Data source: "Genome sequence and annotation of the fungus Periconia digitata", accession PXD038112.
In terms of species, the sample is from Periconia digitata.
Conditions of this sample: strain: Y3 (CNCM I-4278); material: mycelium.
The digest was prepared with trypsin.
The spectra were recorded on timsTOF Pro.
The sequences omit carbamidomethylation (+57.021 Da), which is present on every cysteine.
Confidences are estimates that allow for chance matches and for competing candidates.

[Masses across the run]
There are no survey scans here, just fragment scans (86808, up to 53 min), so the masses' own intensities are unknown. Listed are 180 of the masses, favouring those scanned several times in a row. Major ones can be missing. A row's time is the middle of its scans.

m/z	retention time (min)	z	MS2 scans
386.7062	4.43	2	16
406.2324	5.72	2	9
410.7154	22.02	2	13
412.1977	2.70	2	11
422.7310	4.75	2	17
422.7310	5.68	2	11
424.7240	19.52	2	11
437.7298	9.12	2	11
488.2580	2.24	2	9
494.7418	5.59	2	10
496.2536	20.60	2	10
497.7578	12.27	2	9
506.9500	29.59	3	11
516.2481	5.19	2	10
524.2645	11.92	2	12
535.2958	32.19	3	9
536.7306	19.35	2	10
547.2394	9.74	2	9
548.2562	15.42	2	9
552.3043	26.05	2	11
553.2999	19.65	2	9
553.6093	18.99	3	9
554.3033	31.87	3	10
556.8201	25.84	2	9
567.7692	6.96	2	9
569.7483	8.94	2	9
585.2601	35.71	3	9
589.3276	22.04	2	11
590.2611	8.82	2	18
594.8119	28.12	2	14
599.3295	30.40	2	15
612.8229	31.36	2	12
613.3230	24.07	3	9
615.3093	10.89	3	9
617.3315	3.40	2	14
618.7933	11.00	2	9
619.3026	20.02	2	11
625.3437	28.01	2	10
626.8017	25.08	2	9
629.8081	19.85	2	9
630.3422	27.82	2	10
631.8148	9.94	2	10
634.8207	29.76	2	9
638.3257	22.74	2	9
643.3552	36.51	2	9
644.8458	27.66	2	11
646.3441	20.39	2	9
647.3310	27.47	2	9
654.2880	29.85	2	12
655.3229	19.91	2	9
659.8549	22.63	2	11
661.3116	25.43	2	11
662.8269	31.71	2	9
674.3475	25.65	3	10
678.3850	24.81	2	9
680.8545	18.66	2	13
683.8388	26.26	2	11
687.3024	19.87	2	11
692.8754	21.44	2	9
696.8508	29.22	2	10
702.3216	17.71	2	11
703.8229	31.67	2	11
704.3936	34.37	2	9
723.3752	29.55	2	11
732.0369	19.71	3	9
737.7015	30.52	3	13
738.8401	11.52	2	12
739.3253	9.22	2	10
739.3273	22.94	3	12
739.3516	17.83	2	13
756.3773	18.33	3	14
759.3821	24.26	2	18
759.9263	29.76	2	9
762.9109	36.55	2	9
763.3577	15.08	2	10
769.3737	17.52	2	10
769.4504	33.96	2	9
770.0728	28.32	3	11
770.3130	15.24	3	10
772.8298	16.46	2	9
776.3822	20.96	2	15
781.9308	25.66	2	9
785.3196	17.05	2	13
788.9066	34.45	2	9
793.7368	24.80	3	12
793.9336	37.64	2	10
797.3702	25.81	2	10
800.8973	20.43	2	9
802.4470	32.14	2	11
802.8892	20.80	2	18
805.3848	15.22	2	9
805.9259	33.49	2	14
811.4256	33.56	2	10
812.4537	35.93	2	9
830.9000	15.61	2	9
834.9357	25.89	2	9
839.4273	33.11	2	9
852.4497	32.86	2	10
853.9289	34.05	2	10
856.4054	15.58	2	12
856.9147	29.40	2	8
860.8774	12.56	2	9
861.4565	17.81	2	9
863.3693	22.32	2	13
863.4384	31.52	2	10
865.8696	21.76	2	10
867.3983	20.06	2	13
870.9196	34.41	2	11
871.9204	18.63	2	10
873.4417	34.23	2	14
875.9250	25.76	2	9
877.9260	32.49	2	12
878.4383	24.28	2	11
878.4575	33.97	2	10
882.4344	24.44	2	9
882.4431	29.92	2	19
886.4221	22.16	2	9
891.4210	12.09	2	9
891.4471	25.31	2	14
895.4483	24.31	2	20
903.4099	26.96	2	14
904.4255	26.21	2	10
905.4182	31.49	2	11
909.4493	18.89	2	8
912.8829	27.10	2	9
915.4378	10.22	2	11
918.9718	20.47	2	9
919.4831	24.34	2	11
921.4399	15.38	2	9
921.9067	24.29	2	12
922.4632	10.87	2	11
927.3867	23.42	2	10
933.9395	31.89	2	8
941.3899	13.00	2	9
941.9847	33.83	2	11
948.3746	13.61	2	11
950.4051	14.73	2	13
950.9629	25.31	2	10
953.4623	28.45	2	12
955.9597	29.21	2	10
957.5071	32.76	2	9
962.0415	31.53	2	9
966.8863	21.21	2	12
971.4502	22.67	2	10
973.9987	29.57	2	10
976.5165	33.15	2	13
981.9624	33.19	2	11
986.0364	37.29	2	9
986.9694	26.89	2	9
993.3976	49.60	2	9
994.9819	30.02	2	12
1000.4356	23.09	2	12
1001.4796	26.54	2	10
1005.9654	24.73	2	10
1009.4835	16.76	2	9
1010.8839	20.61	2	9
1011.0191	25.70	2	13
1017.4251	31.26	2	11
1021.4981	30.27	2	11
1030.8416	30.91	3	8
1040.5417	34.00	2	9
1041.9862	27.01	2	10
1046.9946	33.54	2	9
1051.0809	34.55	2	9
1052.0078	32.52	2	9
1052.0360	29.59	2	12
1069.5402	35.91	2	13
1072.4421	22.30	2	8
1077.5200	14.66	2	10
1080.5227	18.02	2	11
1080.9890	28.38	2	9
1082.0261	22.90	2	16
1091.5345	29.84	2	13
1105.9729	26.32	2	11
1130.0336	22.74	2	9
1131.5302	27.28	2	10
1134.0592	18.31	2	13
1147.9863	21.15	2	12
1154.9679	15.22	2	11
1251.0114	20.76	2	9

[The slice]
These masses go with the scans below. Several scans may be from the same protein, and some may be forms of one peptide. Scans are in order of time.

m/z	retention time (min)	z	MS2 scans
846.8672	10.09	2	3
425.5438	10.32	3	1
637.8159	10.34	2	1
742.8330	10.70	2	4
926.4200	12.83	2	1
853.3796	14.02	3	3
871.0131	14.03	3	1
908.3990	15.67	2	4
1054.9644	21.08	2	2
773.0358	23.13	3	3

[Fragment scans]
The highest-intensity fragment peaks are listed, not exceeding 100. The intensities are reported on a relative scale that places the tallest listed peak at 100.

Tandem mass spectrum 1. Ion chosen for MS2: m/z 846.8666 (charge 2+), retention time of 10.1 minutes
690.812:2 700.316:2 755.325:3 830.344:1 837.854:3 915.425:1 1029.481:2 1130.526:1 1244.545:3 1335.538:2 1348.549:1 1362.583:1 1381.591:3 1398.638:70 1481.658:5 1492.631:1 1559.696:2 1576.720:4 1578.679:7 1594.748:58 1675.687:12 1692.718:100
Peak assignments: 915.43 y8, 1029.48 y9 +N, 1130.53 y10 +T, 1244.55 y11 +N, 1398.64 y13 +PG, 1335.54 b12, 1381.59 y13-NH3, 690.81 y13-H2O^2, 1481.66 y14-H3PO4, 837.85 precursor-H2O^2
First choice: LT[Phospho]PGNTNTNNNNNPK
Confidence: high
Other possibilities: none
Protein: ABC transporter domain-containing protein (PDIGIT_LOCUS3732, A0A9W4U8C4)

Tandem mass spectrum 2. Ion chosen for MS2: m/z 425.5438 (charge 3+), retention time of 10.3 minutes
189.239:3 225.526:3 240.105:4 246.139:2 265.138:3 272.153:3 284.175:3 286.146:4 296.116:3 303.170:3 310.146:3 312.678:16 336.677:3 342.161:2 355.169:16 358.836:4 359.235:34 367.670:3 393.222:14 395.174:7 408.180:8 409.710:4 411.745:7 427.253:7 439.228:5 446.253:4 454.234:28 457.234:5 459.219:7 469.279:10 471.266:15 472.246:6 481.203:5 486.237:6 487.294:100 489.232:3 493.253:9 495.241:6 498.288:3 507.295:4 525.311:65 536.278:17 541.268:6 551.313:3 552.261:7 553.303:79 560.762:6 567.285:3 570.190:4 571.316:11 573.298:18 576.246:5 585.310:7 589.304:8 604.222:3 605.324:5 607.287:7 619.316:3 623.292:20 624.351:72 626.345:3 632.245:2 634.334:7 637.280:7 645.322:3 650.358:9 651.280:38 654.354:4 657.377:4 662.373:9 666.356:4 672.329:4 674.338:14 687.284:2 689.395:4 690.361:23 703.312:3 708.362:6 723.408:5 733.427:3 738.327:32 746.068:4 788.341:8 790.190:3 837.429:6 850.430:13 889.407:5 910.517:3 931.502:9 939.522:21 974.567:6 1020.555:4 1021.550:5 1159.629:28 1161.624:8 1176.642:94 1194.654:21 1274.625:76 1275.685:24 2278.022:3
Peak assignments: 359.24 y3 +LAR, 487.29 y4 +Q, 624.35 y5 +H, 312.68 y5^2, 723.41 y6 +V, 411.75 y7^2 +V, 495.24 y8^2 +S[Phospho], 286.15 b2 +RE, 651.28 b5 +S[Phospho]VV, 788.34 b6 +H, 469.28 y4-H2O, 446.25 y8-H3PO4^2, 486.24 y8-H2O^2, 1020.56 y9-H3PO4, 355.17 b3-H3PO4, 454.23 b4-H3PO4, 553.30 b5-H3PO4, 690.36 b6-H3PO4, 409.71 b7-H3PO4^2, 931.50 b8-H3PO4, 1274.63 precursor, 1021.55 y9-H3PO4 M+1
First choice: RES[Phospho]VVHQLAR
Confidence: very high
Other possibilities: none
Protein: ABC transporter domain-containing protein (PDIGIT_LOCUS3732, A0A9W4U8C4)

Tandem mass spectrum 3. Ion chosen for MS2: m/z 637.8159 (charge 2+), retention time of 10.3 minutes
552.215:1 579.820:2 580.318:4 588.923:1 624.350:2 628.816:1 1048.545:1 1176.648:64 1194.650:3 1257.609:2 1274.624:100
Peak assignments: 624.35 y5, 552.22 b4, 628.82 precursor-H2O^2
First choice: RES[Phospho]VVHQLAR
Confidence: low
Other possibilities: none
Protein: ABC transporter domain-containing protein (PDIGIT_LOCUS3732, A0A9W4U8C4), if the peptide is right

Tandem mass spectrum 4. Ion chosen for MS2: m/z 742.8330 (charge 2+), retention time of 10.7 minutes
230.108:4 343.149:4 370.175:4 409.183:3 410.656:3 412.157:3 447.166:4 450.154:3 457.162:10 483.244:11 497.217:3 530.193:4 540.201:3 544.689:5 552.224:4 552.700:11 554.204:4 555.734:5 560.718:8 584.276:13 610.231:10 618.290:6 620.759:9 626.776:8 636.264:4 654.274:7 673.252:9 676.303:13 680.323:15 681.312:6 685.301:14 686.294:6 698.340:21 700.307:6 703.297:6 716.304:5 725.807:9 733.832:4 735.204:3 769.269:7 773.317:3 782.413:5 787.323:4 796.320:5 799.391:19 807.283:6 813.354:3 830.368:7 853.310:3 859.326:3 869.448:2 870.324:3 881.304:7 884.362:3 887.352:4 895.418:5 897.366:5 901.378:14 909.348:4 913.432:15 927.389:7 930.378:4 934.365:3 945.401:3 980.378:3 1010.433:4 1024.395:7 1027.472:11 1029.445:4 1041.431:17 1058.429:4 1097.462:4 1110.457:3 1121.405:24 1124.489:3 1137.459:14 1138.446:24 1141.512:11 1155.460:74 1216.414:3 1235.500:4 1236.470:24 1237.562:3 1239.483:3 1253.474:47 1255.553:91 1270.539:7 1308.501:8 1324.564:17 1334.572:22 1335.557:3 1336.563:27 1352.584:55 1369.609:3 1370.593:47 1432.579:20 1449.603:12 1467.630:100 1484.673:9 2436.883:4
Peak assignments: 230.11 y2 +NP, 686.29 y6, 787.32 y7 +T, 901.38 y8 +N, 1270.54 y12, 483.24 b5, 698.34 b7 +TN, 799.39 b8 +T, 913.43 b9 +N, 1027.47 b10 +N, 1141.51 b11 +N, 1255.55 b12 +N, 1369.61 b13 +N, 884.36 y8-NH3, 1155.46 y11-H2O, 680.32 b7-H2O, 681.31 b7-NH3, 895.42 b9-H2O, 1010.43 b10-NH3, 1124.49 b11-NH3, 1237.56 b12-H2O, 1352.58 b13-NH3, 733.83 precursor-H2O^2, 1484.67 precursor
First choice: LTPGNTNTNNNNNP
Confidence: very high
Other possibilities: none
Protein: ABC transporter domain-containing protein (PDIGIT_LOCUS3732, A0A9W4U8C4)

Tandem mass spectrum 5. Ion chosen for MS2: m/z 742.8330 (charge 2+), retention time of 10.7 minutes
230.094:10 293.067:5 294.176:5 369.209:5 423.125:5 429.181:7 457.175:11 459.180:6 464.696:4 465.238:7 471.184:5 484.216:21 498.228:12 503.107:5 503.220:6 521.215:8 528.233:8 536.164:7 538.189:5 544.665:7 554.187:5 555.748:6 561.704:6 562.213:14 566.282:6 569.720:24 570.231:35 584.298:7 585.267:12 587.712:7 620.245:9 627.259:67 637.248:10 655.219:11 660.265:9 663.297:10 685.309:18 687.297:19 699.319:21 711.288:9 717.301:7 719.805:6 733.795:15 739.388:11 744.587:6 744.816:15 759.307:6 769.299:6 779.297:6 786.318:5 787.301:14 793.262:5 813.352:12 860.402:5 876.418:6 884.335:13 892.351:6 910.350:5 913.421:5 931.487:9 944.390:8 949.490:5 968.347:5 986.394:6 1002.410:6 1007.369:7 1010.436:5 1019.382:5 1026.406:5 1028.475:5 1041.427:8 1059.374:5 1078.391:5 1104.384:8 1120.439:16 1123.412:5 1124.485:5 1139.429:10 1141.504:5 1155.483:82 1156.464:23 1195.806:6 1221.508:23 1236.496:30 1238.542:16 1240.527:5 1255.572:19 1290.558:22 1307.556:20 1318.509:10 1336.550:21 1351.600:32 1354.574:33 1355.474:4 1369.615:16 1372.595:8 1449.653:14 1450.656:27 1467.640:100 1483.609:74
Same precursor as scan 4 and at about the same time. Shared peaks include scan 4's b9, b11, b12 and b13.
Peak assignments: 1002.41 y9, 369.21 b4, 584.30 b6 +NT, 913.42 b9 +NTN, 1141.50 b11 +NN, 1255.57 b12 +N, 1369.62 b13 +N, 769.30 y7-H2O, 884.34 y8-NH3, 1155.48 y11-H2O, 1156.46 y11-NH3, 1354.57 y13-NH3, 294.18 b3-H2O, 465.24 b5-H2O, 566.28 b6-H2O, 1010.44 b10-NH3, 1124.49 b11-NH3, 1238.54 b12-NH3, 1351.60 b13-H2O, 457.18 internal-NNNN
First choice: LTPGNTNTNNNNNP
Confidence: very high
Other possibilities: none
Protein: ABC transporter domain-containing protein (PDIGIT_LOCUS3732, A0A9W4U8C4)

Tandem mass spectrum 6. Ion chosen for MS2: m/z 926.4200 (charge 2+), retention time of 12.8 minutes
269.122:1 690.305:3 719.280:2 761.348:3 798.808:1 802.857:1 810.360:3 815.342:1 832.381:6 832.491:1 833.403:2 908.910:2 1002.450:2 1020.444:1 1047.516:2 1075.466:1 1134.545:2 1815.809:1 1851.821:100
Peak assignments: 690.31 y6, 761.35 y7 +A, 832.38 y8 +A, 719.28 b8, 1020.44 b11 +STI, 815.34 y8-NH3, 810.36 y16-NH3^2, 1002.45 b11-H2O, 1851.82 precursor
First choice: AGSDTSEASTIAANQDGTR
Confidence: low
Other possibilities: none
Protein: ABC transporter domain-containing protein (PDIGIT_LOCUS3732, A0A9W4U8C4), if the peptide is right

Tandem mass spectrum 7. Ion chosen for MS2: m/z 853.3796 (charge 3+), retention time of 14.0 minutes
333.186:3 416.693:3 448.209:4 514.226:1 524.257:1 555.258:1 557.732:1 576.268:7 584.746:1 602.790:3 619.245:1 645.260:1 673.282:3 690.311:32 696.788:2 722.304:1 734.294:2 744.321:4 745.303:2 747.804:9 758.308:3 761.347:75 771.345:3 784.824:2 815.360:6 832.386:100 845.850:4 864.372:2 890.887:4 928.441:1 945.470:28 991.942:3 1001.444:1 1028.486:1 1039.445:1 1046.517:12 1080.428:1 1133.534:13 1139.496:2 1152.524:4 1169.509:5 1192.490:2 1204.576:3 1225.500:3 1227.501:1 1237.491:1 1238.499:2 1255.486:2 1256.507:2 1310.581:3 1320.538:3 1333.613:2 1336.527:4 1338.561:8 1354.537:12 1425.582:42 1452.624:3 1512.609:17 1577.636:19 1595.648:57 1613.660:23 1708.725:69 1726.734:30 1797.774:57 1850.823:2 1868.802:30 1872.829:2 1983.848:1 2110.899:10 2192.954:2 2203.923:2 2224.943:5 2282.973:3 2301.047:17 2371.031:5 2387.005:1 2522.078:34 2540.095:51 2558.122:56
Peak assignments: 333.19 y3 +GTR, 448.21 y4 +D, 576.27 y5 +Q, 690.31 y6 +N, 761.35 y7 +A, 832.39 y8 +A, 416.69 y8^2, 945.47 y9 +I, 1046.52 y10 +T, 1133.53 y11 +S, 1204.58 y12 +A, 602.79 y12^2, 1333.61 y13 +E, 890.89 y18^2, 2203.92 y23, 2301.05 y24 +P, 1225.50 b14, 1354.54 b15 +E, 1425.58 b16 +A, 1512.61 b17 +S, 1613.66 b18 +T, 1726.73 b19 +I, 1797.77 b20 +A, 1868.80 b21 +A, 991.94 b22^2 +N, 2110.90 b23 +Q, 2282.97 b25 +DG, 1192.49 b26^2 +T, 673.28 y6-NH3, 744.32 y7-NH3, 815.36 y8-NH3, 928.44 y9-NH3, 1028.49 y10-H2O, 1336.53 b15-H2O, 747.80 b17-H2O^2, 1595.65 b18-H2O, 1708.73 b19-H2O, 1850.82 b21-H2O, 2558.12 precursor
First choice: DAAPGTGHAGSDTSEASTIAANQDGTR
Confidence: very high
Other possibilities: none
Protein: ABC transporter domain-containing protein (PDIGIT_LOCUS3732, A0A9W4U8C4)

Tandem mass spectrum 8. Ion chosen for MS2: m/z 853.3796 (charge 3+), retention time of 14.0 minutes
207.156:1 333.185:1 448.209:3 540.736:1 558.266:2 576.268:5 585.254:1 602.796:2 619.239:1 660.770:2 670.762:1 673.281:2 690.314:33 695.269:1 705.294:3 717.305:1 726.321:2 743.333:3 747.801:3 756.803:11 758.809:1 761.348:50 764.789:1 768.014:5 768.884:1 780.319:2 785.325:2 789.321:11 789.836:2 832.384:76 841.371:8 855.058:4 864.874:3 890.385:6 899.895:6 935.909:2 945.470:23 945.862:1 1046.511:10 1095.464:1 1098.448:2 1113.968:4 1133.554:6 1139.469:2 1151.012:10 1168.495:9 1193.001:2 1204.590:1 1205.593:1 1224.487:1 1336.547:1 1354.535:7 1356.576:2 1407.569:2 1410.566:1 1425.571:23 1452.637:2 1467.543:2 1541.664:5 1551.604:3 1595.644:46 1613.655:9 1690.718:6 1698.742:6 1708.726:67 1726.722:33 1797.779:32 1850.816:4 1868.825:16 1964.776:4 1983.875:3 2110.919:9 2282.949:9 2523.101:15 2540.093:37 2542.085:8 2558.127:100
Same precursor as scan 7 and at about the same time. Recurring here: that scan's y6, y7, y8, y9, y10, y11, y12 and y12^2.
Peak assignments: 333.19 y3 +GTR, 448.21 y4 +D, 576.27 y5 +Q, 690.31 y6 +N, 761.35 y7 +A, 832.38 y8 +A, 945.47 y9 +I, 1046.51 y10 +T, 1133.55 y11 +S, 1204.59 y12 +A, 602.80 y12^2, 1151.01 y24^2, 1354.54 b15, 1425.57 b16 +A, 756.80 b17^2 +S, 1613.66 b18 +T, 1726.72 b19 +I, 1797.78 b20 +A, 1868.83 b21 +A, 2110.92 b23 +NQ, 2282.95 b25 +DG, 558.27 y5-H2O, 673.28 y6-NH3, 743.33 y7-H2O, 1336.55 b15-H2O, 1407.57 b16-H2O, 747.80 b17-H2O^2, 1595.64 b18-H2O, 1708.73 b19-H2O, 890.39 b20-H2O^2, 1850.82 b21-H2O, 1698.74 a19, 2558.13 precursor, 1205.59 y12 M+1
First choice: DAAPGTGHAGSDTSEASTIAANQDGTR
Confidence: high
Other possibilities: none
Protein: ABC transporter domain-containing protein (PDIGIT_LOCUS3732, A0A9W4U8C4)

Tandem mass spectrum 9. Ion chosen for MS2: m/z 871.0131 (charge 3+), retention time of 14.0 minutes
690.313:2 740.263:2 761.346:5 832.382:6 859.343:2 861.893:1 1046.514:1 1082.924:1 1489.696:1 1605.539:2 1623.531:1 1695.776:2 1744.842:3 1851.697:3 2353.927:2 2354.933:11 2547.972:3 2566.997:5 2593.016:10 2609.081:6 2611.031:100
Peak assignments: 690.31 y6, 761.35 y7 +A, 832.38 y8 +A, 1046.51 y10 +TI, 2353.93 y24, 2611.03 precursor
First choice: DAAPGTGHAGSDTSEASTIAANQDGTR with an iron(III) ion in place of three protons (+52.911 Da); the site is not settled
Confidence: low
Other possibilities: none
Protein: ABC transporter domain-containing protein (PDIGIT_LOCUS3732, A0A9W4U8C4), if the peptide is right

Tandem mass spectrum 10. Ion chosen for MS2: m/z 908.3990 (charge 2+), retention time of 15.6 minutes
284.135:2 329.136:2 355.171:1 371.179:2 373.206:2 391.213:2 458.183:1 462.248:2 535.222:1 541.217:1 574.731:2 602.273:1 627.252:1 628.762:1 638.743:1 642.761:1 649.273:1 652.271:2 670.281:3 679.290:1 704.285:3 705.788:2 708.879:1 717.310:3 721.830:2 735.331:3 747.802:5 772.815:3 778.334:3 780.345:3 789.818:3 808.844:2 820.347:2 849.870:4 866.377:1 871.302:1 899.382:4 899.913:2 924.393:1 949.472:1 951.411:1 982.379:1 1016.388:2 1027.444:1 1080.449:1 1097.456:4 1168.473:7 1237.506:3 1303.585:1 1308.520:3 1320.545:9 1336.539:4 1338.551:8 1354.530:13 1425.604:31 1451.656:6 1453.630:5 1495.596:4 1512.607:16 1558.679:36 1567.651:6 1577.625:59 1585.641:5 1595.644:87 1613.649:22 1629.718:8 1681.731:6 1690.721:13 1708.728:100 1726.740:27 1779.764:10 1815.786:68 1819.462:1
Compared with scan 7, the neutral mass is about 742.33 Da lighter. Recurring here: scan 7's b15, b16, b17, b18 and b19. Moved by the same mass: that scan's y12 to 462.25 (y5 here).
Peak assignments: 391.21 y4, 462.25 y5 +A, 1303.59 y14, 1558.68 y17 +PGT, 1629.72 y18 +A, 778.33 b9, 1354.53 b15, 1425.60 b16 +A, 1512.61 b17 +S, 1613.65 b18 +T, 1726.74 b19 +I, 373.21 y4-H2O, 1336.54 b15-H2O, 704.29 b16-H2O^2, 747.80 b17-H2O^2, 1595.64 b18-H2O, 1708.73 b19-H2O, 899.38 precursor-H2O^2, 1815.79 precursor
First choice: DAAPGTGHAGSDTSEASTIA
Confidence: high
Other possibilities: none
Protein: ABC transporter domain-containing protein (PDIGIT_LOCUS3732, A0A9W4U8C4)

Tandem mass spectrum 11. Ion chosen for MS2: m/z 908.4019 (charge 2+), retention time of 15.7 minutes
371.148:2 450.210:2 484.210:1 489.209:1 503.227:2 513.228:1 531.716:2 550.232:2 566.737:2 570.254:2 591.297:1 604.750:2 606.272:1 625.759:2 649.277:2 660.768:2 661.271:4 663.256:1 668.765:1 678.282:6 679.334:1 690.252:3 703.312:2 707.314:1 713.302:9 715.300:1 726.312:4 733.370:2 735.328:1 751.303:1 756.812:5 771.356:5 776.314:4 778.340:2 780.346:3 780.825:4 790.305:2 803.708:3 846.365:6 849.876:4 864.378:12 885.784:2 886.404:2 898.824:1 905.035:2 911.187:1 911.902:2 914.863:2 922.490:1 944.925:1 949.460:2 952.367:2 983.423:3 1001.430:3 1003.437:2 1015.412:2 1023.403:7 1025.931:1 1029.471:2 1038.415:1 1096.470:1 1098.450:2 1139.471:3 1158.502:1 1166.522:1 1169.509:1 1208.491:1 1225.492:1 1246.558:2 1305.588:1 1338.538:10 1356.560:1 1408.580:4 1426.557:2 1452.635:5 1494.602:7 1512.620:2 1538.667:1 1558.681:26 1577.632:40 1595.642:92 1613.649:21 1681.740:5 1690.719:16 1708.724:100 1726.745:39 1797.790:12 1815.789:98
The same precursor as scan 10 and at about the same time. Recurring here: that scan's b9, b17, b18, b19 and y17.
Peak assignments: 591.30 y6, 1246.56 y13, 1558.68 y17, 513.23 b6, 570.25 b7 +G, 707.31 b8 +H, 778.34 b9 +A, 1225.49 b14, 713.30 b16^2 +EA, 1512.62 b17 +S, 756.81 b17^2, 1613.65 b18 +T, 1726.75 b19 +I, 668.77 b15-H2O^2, 1494.60 b17-H2O, 1595.64 b18-H2O, 1708.72 b19-H2O, 1815.79 precursor, 450.21 internal-PGTGH
First choice: DAAPGTGHAGSDTSEASTIA
Confidence: very high
Other possibilities: none
Protein: ABC transporter domain-containing protein (PDIGIT_LOCUS3732, A0A9W4U8C4)

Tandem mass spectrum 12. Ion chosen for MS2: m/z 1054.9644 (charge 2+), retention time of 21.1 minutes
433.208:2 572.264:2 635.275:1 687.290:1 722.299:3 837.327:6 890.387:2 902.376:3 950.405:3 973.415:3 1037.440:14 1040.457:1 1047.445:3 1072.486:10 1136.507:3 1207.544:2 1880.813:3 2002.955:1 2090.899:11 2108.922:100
Peak assignments: 433.21 y4, 635.28 y6 +SD, 722.30 y7 +S, 837.33 y8 +D, 950.41 y9 +L, 1037.44 y10 +S, 1136.51 y11 +V, 1207.54 y12 +A, 890.39 y17^2, 1880.81 y18 +T, 572.26 b5, 902.38 b8 +NSE, 973.42 b9 +A, 1072.49 b10 +V, 2108.92 precursor
First choice: DITNQNSEAVSLDSSDSNGR
Confidence: very high
Other possibilities: none
Protein: ABC transporter domain-containing protein (PDIGIT_LOCUS3732, A0A9W4U8C4)

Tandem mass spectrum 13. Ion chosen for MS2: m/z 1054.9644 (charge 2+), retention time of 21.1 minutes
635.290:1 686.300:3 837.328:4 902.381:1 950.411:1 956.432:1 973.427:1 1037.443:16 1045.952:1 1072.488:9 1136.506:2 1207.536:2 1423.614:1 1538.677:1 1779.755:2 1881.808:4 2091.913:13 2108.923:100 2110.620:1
The same precursor as scan 12 and at about the same time. Shared peaks include scan 12's b8, b9, b10, y8, y9, y10, y11 and y12.
Peak assignments: 837.33 y8, 950.41 y9 +L, 1037.44 y10 +S, 1136.51 y11 +V, 1207.54 y12 +A, 1423.61 y14 +SE, 1779.76 y17 +NQN, 686.30 b6, 902.38 b8 +SE, 973.43 b9 +A, 1072.49 b10 +V, 1045.95 precursor-H2O^2, 2108.92 precursor
First choice: DITNQNSEAVSLDSSDSNGR
Confidence: high
Other possibilities: none
Protein: ABC transporter domain-containing protein (PDIGIT_LOCUS3732, A0A9W4U8C4)

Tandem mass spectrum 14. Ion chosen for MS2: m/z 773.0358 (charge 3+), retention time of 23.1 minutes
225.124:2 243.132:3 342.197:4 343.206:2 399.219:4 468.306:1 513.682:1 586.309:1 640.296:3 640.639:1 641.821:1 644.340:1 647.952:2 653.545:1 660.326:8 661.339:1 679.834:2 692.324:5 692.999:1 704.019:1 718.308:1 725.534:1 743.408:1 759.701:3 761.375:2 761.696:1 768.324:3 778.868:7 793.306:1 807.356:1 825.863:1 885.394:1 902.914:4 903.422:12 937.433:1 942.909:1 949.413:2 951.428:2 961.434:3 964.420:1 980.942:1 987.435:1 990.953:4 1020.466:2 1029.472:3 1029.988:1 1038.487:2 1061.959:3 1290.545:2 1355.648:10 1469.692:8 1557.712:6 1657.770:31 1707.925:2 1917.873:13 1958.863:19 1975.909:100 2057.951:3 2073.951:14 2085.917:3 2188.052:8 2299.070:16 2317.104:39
Peak assignments: 1355.65 y12, 1469.69 y13 +N, 778.87 y14^2 +S, 1657.77 y15 +T, 902.91 y16^2 +F, 1975.91 y18 +GN, 692.32 y19^3 +V, 2188.05 y20 +L, 243.13 b2 +[Acetyl]-SL, 342.20 b3 +V, 399.22 b4 +G, 660.33 b6 +NF, 761.38 b7 +T, 951.43 y17-NH3^2, 1958.86 y18-NH3, 2057.95 y19-NH3, 1029.47 y19-NH3^2, 225.12 b2-H2O, 1557.71 b15-H2O, 2317.10 precursor
First choice: [Acetyl]-SLVGNFTSNGDNQAQHHVPPR
Confidence: high
Other possibilities: none
Protein: ABC transporter domain-containing protein (PDIGIT_LOCUS3732, A0A9W4U8C4)

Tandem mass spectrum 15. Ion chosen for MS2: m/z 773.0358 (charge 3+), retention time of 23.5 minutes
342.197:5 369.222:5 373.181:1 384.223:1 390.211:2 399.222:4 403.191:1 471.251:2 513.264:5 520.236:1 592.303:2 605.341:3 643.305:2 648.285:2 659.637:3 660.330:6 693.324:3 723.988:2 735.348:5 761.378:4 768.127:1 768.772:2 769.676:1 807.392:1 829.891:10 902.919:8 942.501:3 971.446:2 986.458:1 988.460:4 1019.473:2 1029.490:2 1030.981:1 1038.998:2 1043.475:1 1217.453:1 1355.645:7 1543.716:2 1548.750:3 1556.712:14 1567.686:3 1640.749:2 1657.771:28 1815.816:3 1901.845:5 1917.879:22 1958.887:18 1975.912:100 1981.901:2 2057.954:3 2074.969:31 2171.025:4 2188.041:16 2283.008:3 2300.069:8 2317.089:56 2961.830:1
The same precursor as scan 14 and at about the same time. Recurring here: that scan's b4, b6, b7, y12, y15, y16^2, y18 and y20.
Peak assignments: 369.22 y3 +PPR, 605.34 y5 +HV, 471.25 y8^2 +AQH, 592.30 y10^2 +NQ, 1355.65 y12 +GD, 735.35 y13^2 +N, 1556.71 y14 +S, 1657.77 y15 +T, 902.92 y16^2 +F, 1975.91 y18 +GN, 988.46 y18^2, 2074.97 y19 +V, 2188.04 y20 +L, 342.20 b3 +[Acetyl]-SLV, 399.22 b4 +G, 513.26 b5 +N, 660.33 b6 +F, 761.38 b7 +T, 1019.47 b10 +SNG, 1640.75 y15-NH3, 1901.85 y17-NH3, 1958.89 y18-NH3, 2057.95 y19-NH3, 2171.03 y20-NH3, 643.31 b6-NH3, 2317.09 precursor, 384.22 internal-LVGN
First choice: [Acetyl]-SLVGNFTSNGDNQAQHHVPPR
Confidence: very high
Other possibilities: none
Protein: ABC transporter domain-containing protein (PDIGIT_LOCUS3732, A0A9W4U8C4)

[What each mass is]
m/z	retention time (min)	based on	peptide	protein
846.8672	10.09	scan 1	LT[Phospho]PGNTNTNNNNNPK	ABC transporter domain-containing protein (A0A9W4U8C4)
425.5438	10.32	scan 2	RES[Phospho]VVHQLAR	ABC transporter domain-containing protein (A0A9W4U8C4)
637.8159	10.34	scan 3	RES[Phospho]VVHQLAR (uncertain)	ABC transporter domain-containing protein (A0A9W4U8C4), if the peptide is right
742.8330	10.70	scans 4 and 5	LTPGNTNTNNNNNP	ABC transporter domain-containing protein (A0A9W4U8C4)
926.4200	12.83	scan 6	AGSDTSEASTIAANQDGTR (uncertain)	ABC transporter domain-containing protein (A0A9W4U8C4), if the peptide is right
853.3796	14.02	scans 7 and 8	DAAPGTGHAGSDTSEASTIAANQDGTR	ABC transporter domain-containing protein (A0A9W4U8C4)
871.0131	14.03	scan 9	DAAPGTGHAGSDTSEASTIAANQDGTR + an iron(III) ion in place of three protons (+52.911 Da) (site open) (only a guess)	ABC transporter domain-containing protein (A0A9W4U8C4), if the peptide is right
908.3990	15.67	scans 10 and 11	DAAPGTGHAGSDTSEASTIA	ABC transporter domain-containing protein (A0A9W4U8C4)
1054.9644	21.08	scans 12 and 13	DITNQNSEAVSLDSSDSNGR	ABC transporter domain-containing protein (A0A9W4U8C4)
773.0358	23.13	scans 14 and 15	[Acetyl]-SLVGNFTSNGDNQAQHHVPPR	ABC transporter domain-containing protein (A0A9W4U8C4)

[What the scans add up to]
- Scans 1, 2, 4, 5, 7, 8, 10, 11, 12, 13, 14 and 15: 7 peptides of ABC transporter domain-containing protein (PDIGIT_LOCUS3732, A0A9W4U8C4). These scans cover residues 2-94 of its 1561 residues. Scans 3, 6 and 9 may belong here too.